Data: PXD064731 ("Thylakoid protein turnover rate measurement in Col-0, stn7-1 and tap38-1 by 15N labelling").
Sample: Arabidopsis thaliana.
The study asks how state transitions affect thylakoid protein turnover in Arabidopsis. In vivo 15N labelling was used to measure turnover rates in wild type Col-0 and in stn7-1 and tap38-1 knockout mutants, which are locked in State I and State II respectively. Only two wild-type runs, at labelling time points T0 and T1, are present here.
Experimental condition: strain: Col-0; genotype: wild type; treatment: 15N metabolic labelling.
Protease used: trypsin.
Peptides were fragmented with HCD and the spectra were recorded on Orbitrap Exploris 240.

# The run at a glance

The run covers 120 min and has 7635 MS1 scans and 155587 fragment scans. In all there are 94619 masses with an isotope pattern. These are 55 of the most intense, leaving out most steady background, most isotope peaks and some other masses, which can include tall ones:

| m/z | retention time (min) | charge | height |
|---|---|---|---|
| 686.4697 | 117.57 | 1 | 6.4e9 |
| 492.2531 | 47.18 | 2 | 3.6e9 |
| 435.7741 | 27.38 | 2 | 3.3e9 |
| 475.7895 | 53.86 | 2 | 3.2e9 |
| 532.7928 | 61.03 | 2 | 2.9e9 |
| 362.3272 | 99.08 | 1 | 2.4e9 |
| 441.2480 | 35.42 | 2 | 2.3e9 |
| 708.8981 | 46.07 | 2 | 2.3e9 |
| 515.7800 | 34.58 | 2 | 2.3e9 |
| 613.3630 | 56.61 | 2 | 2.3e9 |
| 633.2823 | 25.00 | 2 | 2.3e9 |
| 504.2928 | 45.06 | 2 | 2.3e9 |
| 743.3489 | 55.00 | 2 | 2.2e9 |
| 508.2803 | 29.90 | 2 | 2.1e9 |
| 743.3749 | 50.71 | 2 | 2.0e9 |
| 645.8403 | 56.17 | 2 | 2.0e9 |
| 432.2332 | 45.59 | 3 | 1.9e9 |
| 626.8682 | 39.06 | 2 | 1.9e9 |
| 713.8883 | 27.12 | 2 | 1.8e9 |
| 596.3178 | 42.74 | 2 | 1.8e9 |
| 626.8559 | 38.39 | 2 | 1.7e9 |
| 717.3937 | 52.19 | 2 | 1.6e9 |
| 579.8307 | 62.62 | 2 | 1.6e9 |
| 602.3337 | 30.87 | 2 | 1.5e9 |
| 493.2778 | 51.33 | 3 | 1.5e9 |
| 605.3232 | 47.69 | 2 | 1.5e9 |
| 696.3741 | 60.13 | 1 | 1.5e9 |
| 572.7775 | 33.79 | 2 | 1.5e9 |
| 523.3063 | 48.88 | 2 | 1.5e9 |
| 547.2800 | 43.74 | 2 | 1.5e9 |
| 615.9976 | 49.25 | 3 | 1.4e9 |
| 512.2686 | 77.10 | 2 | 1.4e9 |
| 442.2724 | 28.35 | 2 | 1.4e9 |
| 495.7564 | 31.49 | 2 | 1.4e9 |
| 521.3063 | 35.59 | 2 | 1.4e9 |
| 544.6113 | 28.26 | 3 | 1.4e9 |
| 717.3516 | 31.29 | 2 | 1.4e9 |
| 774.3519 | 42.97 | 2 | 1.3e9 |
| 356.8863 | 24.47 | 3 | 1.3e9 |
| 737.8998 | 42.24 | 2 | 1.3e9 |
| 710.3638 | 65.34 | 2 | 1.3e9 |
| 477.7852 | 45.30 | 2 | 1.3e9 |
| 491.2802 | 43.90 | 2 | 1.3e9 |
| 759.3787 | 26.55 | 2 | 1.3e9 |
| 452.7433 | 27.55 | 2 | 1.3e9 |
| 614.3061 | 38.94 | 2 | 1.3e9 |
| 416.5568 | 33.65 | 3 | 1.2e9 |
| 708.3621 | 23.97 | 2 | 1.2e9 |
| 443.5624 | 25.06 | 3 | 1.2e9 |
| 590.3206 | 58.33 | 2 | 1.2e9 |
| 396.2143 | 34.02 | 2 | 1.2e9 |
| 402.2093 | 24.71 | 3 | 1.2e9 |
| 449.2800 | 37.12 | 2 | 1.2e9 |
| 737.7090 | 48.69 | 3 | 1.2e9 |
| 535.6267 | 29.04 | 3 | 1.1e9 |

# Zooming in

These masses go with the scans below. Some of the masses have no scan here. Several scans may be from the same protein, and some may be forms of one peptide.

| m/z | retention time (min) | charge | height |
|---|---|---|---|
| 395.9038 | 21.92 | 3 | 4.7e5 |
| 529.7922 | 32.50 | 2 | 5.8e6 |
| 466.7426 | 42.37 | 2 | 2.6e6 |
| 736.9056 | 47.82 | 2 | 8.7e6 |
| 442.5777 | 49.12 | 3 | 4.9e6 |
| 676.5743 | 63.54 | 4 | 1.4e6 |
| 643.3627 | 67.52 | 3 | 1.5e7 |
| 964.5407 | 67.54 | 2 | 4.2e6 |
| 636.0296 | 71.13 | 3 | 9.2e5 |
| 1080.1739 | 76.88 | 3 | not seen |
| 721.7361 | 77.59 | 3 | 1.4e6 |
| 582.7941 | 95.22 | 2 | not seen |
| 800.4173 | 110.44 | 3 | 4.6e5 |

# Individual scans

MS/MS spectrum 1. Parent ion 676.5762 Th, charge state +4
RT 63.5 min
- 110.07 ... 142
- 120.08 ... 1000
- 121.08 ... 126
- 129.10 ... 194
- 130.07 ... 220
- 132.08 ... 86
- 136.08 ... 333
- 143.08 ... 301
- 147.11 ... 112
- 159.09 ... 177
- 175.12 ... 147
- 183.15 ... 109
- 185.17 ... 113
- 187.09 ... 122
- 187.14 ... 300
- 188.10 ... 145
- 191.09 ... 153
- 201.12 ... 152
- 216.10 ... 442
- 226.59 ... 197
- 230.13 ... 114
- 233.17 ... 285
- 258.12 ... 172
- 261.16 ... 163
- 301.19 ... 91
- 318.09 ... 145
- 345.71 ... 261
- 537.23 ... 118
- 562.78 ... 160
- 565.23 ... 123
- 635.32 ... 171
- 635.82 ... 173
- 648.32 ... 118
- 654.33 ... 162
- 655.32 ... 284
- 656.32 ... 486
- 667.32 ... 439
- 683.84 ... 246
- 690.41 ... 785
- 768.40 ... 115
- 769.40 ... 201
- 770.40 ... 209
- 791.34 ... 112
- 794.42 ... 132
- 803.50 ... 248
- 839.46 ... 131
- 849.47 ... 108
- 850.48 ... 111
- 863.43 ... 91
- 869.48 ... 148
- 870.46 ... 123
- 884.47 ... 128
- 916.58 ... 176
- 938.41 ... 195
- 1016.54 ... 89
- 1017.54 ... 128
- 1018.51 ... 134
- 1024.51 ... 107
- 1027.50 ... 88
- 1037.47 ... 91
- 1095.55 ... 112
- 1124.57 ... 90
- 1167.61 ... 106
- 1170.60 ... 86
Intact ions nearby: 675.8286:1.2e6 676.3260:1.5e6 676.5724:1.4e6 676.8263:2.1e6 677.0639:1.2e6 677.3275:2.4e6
Interpreted peaks: {"175.12": "y1 +R", "794.42": "y6", "1024.51": "y8 +TE", "1095.55": "y9 +A", "648.32": "y11++ +AE", "683.84": "y12++ +A", "791.34": "b6", "938.41": "b7 +F", "1037.47": "b8 +V", "120.08": "F immonium", "136.08": "Y immonium"}
Sequences that fit: {"EDNRFEFVNSVAAEATEYVDKNR": 0.90}
From: Protein PLASTID TRANSCRIPTIONALLY ACTIVE 7 (PTAC7, Q8VZV9)

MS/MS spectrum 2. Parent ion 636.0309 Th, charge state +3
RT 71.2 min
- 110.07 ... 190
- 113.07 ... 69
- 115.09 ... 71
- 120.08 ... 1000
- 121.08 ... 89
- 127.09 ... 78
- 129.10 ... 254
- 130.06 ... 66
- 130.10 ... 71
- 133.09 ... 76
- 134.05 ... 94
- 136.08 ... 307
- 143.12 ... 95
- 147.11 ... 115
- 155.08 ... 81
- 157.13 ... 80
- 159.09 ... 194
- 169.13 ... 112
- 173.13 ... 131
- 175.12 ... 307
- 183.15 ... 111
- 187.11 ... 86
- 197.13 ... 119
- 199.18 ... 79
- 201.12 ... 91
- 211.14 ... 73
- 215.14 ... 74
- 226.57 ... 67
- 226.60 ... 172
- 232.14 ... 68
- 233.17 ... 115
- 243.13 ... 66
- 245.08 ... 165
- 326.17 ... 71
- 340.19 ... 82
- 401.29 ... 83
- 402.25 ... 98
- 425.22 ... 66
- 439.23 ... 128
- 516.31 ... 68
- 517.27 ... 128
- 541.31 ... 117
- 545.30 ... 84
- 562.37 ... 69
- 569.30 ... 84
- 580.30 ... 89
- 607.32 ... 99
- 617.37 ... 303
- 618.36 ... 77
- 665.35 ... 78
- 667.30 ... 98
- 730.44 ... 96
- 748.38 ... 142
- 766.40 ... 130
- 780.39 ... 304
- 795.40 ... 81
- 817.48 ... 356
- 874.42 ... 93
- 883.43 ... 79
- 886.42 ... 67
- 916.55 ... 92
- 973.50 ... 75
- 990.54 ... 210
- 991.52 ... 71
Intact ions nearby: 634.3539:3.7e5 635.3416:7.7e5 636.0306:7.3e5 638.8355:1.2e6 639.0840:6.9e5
Interpreted peaks: {"175.12": "y1 +R", "401.29": "y3 +LI", "516.31": "y4 +D", "617.37": "y5 +T", "730.44": "y6 +L", "817.48": "y7 +S", "916.55": "y8 +V", "667.30": "b6", "780.39": "b7 +I", "439.23": "b8++ +P", "990.54": "b9 +I", "545.30": "b10++ +V", "157.13": "a2", "326.17": "int DIP", "110.07": "H immonium"}
Sequences that fit: {"LATEHDIPIVSLTDLIR": 0.98}
From: Monofunctional riboflavin biosynthesis protein RIBA 3, chloroplastic (RIBA3, Q9FN89)

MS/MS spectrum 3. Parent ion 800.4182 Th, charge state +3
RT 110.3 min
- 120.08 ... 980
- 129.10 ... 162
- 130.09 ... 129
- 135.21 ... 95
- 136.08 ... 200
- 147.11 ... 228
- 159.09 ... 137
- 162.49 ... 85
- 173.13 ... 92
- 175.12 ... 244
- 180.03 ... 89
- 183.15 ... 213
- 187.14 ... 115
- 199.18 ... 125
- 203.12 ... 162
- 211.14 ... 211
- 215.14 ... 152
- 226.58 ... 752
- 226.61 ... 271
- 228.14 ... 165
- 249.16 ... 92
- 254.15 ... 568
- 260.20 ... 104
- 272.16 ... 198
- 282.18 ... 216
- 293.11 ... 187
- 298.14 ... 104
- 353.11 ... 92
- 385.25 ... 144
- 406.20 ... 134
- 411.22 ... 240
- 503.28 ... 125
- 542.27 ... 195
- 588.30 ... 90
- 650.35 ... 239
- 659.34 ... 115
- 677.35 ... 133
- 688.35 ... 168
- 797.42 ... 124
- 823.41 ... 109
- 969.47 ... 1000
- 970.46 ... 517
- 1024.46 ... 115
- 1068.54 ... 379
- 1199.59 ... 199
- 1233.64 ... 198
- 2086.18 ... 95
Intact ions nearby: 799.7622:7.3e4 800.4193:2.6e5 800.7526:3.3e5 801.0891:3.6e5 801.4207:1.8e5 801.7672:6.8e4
Interpreted peaks: {"147.11": "y1 +K", "260.20": "y2 +L", "503.28": "y4 +DQ", "650.35": "y5 +F", "797.42": "y6 +F", "969.47": "y8 +GD", "1068.54": "y9 +V", "1199.59": "y10 +M", "272.16": "b3 +ASI", "385.25": "b4 +L", "677.35": "b6 +YE", "129.10": "y1-H2O", "130.09": "y1-NH3", "254.15": "b3-H2O", "659.34": "b6-H2O", "183.15": "int LP-CO", "211.14": "int LP", "282.18": "int PLA", "293.11": "int YE", "411.22": "int PLAE", "542.27": "int PLAEM", "120.08": "F immonium", "136.08": "Y immonium"}
Sequences that fit: {"ASILYELPLAEMVGDFFDQLK": 0.99}
From: Translation factor GUF1 homolog, chloroplastic (At5g08650, Q9FNM5)

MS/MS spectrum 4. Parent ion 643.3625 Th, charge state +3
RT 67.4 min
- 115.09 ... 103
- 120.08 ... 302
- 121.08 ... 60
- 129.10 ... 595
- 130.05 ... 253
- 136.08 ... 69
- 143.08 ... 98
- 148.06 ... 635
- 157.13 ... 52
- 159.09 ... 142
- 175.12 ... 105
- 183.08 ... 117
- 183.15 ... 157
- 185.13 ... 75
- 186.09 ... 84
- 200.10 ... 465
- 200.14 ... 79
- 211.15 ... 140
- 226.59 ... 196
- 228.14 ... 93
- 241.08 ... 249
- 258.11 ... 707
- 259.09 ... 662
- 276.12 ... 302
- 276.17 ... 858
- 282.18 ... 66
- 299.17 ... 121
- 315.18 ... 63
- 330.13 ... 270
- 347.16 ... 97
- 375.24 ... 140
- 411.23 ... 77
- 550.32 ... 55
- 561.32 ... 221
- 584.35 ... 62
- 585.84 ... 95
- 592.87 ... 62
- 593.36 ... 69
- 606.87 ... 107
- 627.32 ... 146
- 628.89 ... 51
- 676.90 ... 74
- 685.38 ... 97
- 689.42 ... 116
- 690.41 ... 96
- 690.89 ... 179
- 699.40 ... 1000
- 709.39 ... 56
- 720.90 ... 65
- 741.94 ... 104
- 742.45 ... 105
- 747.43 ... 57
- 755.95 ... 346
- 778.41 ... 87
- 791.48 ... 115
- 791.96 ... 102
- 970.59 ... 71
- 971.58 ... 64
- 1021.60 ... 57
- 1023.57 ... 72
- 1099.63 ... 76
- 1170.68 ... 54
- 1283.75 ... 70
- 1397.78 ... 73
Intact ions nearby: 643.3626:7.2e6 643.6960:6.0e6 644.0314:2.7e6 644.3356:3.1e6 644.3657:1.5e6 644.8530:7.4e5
Interpreted peaks: {"148.06": "y1 +E", "276.12": "y2 +Q", "347.16": "y3 +A", "276.17": "b2 +KF", "375.24": "b3 +V", "561.32": "b4 +W", "689.42": "b5 +K", "970.59": "b8 +PLA", "1099.63": "b9 +E", "550.32": "b9++", "606.87": "b10++ +I", "1283.75": "b11 +A", "1397.78": "b12 +N", "699.40": "b12++", "755.95": "b13++ +L", "791.48": "b14++ +A", "130.05": "y1-H2O", "258.11": "y2-H2O", "259.09": "y2-NH3", "330.13": "y3-NH3", "627.32": "y6-H2O", "690.41": "b12-H2O++", "690.89": "b12-NH3++", "747.43": "b13-NH3++", "115.09": "int AA-CO", "143.08": "int AA", "157.13": "int LA-CO", "183.15": "int PL-CO", "185.13": "int LA", "186.09": "int AN", "200.10": "int AQ", "200.14": "int NL-CO", "211.15": "int PL", "228.14": "int NL", "282.18": "int PLA", "299.17": "int IAN", "315.18": "int WK", "411.23": "int PLAE", "120.08": "F immonium", "159.09": "W immonium"}
Sequences that fit: {"KFVWKPLAEIANLAAQE": 0.99}
From: NAD(P)H-quinone oxidoreductase subunit N, chloroplastic (ndhN, Q9LVM2)

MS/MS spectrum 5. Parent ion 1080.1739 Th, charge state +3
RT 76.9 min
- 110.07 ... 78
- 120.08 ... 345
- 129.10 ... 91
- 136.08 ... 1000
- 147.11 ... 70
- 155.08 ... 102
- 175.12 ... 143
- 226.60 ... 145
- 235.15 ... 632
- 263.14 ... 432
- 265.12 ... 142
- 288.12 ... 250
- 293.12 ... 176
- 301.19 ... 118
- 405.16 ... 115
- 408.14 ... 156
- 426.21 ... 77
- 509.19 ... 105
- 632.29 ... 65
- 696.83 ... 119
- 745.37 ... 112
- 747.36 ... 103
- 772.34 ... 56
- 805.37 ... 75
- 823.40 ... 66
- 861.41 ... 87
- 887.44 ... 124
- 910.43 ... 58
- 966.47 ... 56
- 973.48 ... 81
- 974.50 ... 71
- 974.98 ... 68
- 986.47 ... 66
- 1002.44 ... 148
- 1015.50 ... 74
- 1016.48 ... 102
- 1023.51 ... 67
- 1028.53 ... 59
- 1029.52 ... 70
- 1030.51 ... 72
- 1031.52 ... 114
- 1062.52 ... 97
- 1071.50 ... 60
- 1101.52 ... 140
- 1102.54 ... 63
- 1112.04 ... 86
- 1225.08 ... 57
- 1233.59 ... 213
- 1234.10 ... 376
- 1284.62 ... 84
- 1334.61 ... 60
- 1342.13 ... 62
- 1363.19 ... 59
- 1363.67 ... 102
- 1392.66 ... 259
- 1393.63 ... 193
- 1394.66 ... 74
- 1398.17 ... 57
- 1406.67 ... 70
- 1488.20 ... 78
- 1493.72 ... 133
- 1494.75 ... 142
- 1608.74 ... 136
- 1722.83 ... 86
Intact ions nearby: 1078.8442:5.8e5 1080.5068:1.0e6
Interpreted peaks: {"175.12": "y1 +R", "887.44": "y7", "1002.44": "y8 +D", "1101.52": "y9 +V", "1392.66": "y12 +PGH", "696.83": "y12++", "1493.72": "y13 +T", "747.36": "y13++", "1608.74": "y14 +D", "861.41": "y15++ +I", "1112.04": "y19++", "1234.10": "y21++ +PF", "1284.62": "y22++ +T", "1342.13": "y23++ +D", "1406.67": "y24++ +E", "1488.20": "y25++ +Y", "263.14": "b2 +YV", "426.21": "b3 +Y", "966.47": "y17-H2O++", "1023.51": "y18-NH3++", "1225.08": "y21-H2O++", "235.15": "a2", "155.08": "int PG", "265.12": "int YE-CO", "293.12": "int YE", "405.16": "int PFC[+57.0215]", "408.14": "int YED", "509.19": "int YEDT", "110.07": "H immonium", "120.08": "F immonium", "136.08": "Y immonium"}
Sequences that fit: {"YVYEDTPFC[+57.0215]LN[+0.9840]LIDTPGHVDFSYEVSR as its M+1 isotope": 0.65, "YVYEDTPFC[+57.0215]LNLIDTPGHVDFSYEVSR as its M+2 isotope": 0.25}
From: Translation factor GUF1 homolog, chloroplastic (At5g08650, Q9FNM5)

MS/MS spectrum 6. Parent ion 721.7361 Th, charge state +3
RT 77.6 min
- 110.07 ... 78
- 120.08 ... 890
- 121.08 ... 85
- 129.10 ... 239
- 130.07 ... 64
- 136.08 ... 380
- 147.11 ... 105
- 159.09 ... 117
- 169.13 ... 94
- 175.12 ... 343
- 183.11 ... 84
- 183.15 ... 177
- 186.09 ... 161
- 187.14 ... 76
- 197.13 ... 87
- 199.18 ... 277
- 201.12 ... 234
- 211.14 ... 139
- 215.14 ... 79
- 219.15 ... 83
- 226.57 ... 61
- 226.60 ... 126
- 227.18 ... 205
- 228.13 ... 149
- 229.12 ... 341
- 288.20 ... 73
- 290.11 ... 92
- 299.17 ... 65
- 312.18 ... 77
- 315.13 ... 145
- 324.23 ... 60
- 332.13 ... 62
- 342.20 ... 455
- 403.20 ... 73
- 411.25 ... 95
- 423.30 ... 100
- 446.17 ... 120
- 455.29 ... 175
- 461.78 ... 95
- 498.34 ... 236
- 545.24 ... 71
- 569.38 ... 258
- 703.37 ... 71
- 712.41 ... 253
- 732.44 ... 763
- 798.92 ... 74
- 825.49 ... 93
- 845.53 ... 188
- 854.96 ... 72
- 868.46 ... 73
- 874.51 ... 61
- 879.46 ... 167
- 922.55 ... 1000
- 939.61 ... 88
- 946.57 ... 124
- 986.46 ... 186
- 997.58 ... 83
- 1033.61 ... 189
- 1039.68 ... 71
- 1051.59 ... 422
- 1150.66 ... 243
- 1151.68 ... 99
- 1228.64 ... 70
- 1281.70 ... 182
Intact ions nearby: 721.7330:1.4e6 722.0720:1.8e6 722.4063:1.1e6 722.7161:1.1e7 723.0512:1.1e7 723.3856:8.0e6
Interpreted peaks: {"175.12": "y1 +R", "312.18": "y2 +H", "411.25": "y3 +V", "712.41": "y6 +STI", "825.49": "y7 +L", "922.55": "y8 +P", "461.78": "y8++", "1051.59": "y9 +E", "1150.66": "y10 +V", "1281.70": "y11 +M", "854.96": "y15++", "229.12": "b2 +LD", "342.20": "b3 +I", "455.29": "b4 +L", "201.12": "a2", "299.17": "int INA", "315.13": "int NAE", "332.13": "int AEM", "446.17": "int NAEM", "110.07": "H immonium"}
Sequences that fit: {"LDILINAEMVEPLSTIVHR": 0.99}
From: Translation factor GUF1 homolog, chloroplastic (At5g08650, Q9FNM5)

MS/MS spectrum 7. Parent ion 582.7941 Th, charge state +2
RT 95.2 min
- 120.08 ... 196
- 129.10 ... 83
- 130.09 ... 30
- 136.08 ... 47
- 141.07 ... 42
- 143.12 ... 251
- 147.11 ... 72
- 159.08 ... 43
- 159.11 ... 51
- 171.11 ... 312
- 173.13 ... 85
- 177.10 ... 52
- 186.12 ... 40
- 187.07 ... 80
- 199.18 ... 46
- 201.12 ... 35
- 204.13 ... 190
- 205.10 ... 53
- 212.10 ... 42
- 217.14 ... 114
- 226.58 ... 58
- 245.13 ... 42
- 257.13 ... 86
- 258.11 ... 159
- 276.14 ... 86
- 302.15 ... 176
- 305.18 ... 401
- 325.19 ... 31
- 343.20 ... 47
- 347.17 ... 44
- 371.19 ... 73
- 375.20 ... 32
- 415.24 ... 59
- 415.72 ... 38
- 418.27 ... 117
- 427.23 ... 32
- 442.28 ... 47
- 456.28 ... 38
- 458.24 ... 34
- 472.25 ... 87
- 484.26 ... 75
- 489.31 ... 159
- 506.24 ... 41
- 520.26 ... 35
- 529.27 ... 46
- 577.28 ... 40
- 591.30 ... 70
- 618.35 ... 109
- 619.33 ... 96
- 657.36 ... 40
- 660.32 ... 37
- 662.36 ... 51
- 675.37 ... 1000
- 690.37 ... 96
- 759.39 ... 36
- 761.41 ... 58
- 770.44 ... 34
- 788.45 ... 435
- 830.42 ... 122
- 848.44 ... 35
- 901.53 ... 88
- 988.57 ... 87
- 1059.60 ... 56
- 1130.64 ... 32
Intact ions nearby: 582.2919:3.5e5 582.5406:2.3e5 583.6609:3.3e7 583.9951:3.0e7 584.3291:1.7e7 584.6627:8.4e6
Interpreted peaks: no ion series assigned
Sequences that fit: unassigned
A peptide near this m/z would explain some peaks: VAMIGFAASLLGEALTGK (3+, m/z 583.66): y1 147.11, b2 171.11, y2 204.13, b3 302.15, y3 305.18, b4 415.24, y4 418.27, y5 489.31, y6 618.35, b6 619.33, y7 675.37, y8 788.45, b9 848.44, y9 901.53, y10 988.57, y11 1059.60, y12 1130.64

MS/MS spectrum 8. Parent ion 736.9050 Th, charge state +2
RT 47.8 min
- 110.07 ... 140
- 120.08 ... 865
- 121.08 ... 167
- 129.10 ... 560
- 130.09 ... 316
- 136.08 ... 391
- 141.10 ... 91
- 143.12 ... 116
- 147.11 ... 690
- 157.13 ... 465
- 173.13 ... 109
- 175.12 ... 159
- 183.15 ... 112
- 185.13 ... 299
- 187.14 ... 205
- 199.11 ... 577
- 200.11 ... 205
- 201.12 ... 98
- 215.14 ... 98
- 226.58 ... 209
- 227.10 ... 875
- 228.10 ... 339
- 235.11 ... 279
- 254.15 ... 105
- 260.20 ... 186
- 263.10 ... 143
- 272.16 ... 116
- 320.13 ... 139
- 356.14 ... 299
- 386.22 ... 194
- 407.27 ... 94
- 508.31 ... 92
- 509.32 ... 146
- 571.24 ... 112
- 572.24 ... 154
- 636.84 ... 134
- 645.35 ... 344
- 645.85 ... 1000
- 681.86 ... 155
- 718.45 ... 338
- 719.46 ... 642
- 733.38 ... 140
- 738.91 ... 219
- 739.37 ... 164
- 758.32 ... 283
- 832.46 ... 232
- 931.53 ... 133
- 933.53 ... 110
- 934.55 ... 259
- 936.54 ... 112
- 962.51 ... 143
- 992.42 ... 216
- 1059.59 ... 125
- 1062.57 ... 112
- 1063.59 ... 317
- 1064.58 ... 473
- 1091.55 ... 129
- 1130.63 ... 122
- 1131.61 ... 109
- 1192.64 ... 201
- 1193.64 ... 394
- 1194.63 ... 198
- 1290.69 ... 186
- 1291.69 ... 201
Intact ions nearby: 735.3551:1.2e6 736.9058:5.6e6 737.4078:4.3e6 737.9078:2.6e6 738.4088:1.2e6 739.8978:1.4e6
Interpreted peaks: {"147.11": "y1 +K", "260.20": "y2 +L", "407.27": "y3 +F", "508.31": "y4 +T", "718.45": "y6 +PI", "933.53": "y8 +SQ", "1062.57": "y9 +E", "185.13": "b2 +LA", "129.10": "y1-H2O", "130.09": "y1-NH3", "157.13": "a2", "356.14": "int PEE", "571.24": "int PEESQ", "120.08": "F immonium"}
Sequences that fit: {"LAPEESQPITFLK": 0.99}
From: Omega-6 fatty acid desaturase, chloroplastic (FAD6, P46312)

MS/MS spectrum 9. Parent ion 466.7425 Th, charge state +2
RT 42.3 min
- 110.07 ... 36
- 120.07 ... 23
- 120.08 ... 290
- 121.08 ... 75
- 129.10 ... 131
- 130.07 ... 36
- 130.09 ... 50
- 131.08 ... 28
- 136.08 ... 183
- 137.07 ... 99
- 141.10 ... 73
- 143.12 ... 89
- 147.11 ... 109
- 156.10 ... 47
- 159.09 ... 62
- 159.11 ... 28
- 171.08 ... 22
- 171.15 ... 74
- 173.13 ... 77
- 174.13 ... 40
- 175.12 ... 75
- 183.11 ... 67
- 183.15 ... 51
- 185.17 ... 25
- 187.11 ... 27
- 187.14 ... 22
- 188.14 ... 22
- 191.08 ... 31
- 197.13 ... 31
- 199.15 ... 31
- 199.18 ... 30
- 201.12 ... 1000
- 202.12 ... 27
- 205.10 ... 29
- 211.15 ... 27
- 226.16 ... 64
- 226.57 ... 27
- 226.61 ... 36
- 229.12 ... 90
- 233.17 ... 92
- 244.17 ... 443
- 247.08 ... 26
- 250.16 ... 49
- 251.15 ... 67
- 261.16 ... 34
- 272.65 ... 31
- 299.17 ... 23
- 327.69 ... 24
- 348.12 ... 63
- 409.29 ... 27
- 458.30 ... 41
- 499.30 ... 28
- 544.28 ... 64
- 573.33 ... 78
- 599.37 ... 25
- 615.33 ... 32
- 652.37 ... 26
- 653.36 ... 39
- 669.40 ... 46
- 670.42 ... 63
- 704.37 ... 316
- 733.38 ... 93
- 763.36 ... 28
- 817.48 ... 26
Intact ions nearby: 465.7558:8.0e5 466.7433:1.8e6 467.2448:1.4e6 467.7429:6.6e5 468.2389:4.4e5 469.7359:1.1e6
Interpreted peaks: {"147.11": "y1 +K", "244.17": "y2 +P", "458.30": "y4 +TL", "573.33": "y5 +D", "704.37": "y6 +M", "229.12": "b2 +DI", "129.10": "y1-H2O", "130.09": "y1-NH3", "226.16": "y2-H2O", "201.12": "a2", "183.15": "int LP-CO", "211.15": "int LP", "247.08": "int MD", "348.12": "int MDT"}
Sequences that fit: {"DIMDTLPK": 0.99}
From: Omega-6 fatty acid desaturase, chloroplastic (FAD6, P46312)

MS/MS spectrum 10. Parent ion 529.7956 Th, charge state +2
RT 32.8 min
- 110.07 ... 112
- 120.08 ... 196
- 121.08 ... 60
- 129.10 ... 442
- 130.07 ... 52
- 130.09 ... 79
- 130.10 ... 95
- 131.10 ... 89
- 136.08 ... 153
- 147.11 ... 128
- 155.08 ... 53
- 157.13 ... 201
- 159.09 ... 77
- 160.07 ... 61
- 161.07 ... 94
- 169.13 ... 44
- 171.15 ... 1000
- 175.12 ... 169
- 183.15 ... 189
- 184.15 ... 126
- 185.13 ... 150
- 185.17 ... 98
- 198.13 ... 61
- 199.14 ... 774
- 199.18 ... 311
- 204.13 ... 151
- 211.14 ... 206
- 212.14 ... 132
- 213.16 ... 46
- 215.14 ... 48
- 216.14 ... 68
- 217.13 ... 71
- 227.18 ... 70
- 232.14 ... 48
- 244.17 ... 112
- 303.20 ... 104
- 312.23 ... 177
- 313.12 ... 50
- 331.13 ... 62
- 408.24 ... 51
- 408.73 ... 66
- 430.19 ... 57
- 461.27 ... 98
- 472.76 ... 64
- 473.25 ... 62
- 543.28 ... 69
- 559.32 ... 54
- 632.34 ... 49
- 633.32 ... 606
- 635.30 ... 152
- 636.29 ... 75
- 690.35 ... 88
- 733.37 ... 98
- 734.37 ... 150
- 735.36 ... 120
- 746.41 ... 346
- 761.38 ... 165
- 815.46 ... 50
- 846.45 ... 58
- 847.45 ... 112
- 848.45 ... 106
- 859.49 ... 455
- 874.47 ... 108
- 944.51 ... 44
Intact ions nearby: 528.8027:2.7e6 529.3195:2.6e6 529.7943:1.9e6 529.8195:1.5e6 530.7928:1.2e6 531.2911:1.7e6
Interpreted peaks: {"175.12": "y1 +R", "690.35": "y6", "761.38": "y7 +A", "874.47": "y8 +L", "185.13": "b2 +AL", "157.13": "a2"}
Sequences that fit: {"ALLAEDASLR": 0.70, "VVLNGDSAVGK": 0.15}
From: Succinate dehydrogenase subunit 7A, mitochondrial (SDH7A, Q9C5E8), if the peptide is right

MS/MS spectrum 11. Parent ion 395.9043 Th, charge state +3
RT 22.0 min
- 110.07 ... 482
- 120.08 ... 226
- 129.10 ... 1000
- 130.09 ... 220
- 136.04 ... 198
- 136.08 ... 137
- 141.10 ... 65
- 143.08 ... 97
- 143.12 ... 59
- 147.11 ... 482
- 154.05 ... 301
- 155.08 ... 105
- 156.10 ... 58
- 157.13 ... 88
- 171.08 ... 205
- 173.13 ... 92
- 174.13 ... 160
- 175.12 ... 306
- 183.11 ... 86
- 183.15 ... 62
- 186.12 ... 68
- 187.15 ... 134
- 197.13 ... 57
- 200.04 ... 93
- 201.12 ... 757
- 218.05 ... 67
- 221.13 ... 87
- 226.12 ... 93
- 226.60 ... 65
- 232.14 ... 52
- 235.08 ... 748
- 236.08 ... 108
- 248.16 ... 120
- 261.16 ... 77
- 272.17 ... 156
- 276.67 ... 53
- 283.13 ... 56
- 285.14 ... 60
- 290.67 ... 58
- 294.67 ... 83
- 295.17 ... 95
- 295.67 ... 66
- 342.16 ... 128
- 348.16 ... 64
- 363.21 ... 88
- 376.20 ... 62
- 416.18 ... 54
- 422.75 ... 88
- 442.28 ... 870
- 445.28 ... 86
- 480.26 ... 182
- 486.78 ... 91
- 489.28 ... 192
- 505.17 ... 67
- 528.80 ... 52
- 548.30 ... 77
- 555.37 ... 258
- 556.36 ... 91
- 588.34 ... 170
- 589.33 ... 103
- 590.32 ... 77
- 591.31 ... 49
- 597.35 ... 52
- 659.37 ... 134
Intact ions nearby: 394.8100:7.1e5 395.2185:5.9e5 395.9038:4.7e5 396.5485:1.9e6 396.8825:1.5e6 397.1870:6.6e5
Interpreted peaks: {"175.12": "y1 +R", "376.20": "y3 +SN", "489.28": "y4 +L", "588.34": "y5 +V", "528.80": "y9++", "597.35": "b5", "183.11": "b2-NH3", "442.28": "b4-H2O", "290.67": "b5-NH3++", "110.07": "H immonium", "120.08": "F immonium"}
Sequences that fit: {"KAIFHVLSNR as its M+1 isotope": 0.99}
From: Protein PLASTID TRANSCRIPTIONALLY ACTIVE 7 (PTAC7, Q8VZV9)

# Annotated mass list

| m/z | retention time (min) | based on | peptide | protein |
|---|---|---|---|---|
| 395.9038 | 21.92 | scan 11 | KAIFHVLSNR as its M+1 isotope | PTAC7 |
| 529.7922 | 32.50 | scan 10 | ALLAEDASLR (uncertain) | SDH7A, if the peptide is right |
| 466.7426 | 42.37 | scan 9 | DIMDTLPK | FAD6 |
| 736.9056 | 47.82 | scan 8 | LAPEESQPITFLK | FAD6 |
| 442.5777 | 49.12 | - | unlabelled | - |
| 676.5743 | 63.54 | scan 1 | EDNRFEFVNSVAAEATEYVDKNR | PTAC7 |
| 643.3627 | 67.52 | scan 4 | KFVWKPLAEIANLAAQE | ndhN |
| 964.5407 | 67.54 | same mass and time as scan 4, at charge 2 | KFVWKPLAEIANLAAQE | ndhN |
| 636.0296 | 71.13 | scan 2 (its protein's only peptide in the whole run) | LATEHDIPIVSLTDLIR | RIBA3 (rests on one peptide) |
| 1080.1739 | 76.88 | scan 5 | YVYEDTPFC[+57.0215]LN[+0.9840]LIDTPGHVDFSYEVSR as its M+1 isotope (uncertain) | At5g08650 |
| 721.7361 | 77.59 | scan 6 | LDILINAEMVEPLSTIVHR | At5g08650 |
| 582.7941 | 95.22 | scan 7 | unlabelled | - |
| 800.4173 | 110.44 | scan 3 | ASILYELPLAEMVGDFFDQLK | At5g08650 |

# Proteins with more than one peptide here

- Scans 1 and 11: 2 peptides of Protein PLASTID TRANSCRIPTIONALLY ACTIVE 7 (PTAC7, Q8VZV9). These scans cover residues 92-114 and 122-131 of its 161 residues.
- Scans 3, 5 and 6: 3 peptides of Translation factor GUF1 homolog, chloroplastic (At5g08650, Q9FNM5). These scans cover residues 145-171, 521-541 and 565-583 of its 681 residues.
- Scans 8 and 9: 2 peptides of Omega-6 fatty acid desaturase, chloroplastic (FAD6, P46312). These scans cover residues 109-116 and 428-440 of its 448 residues.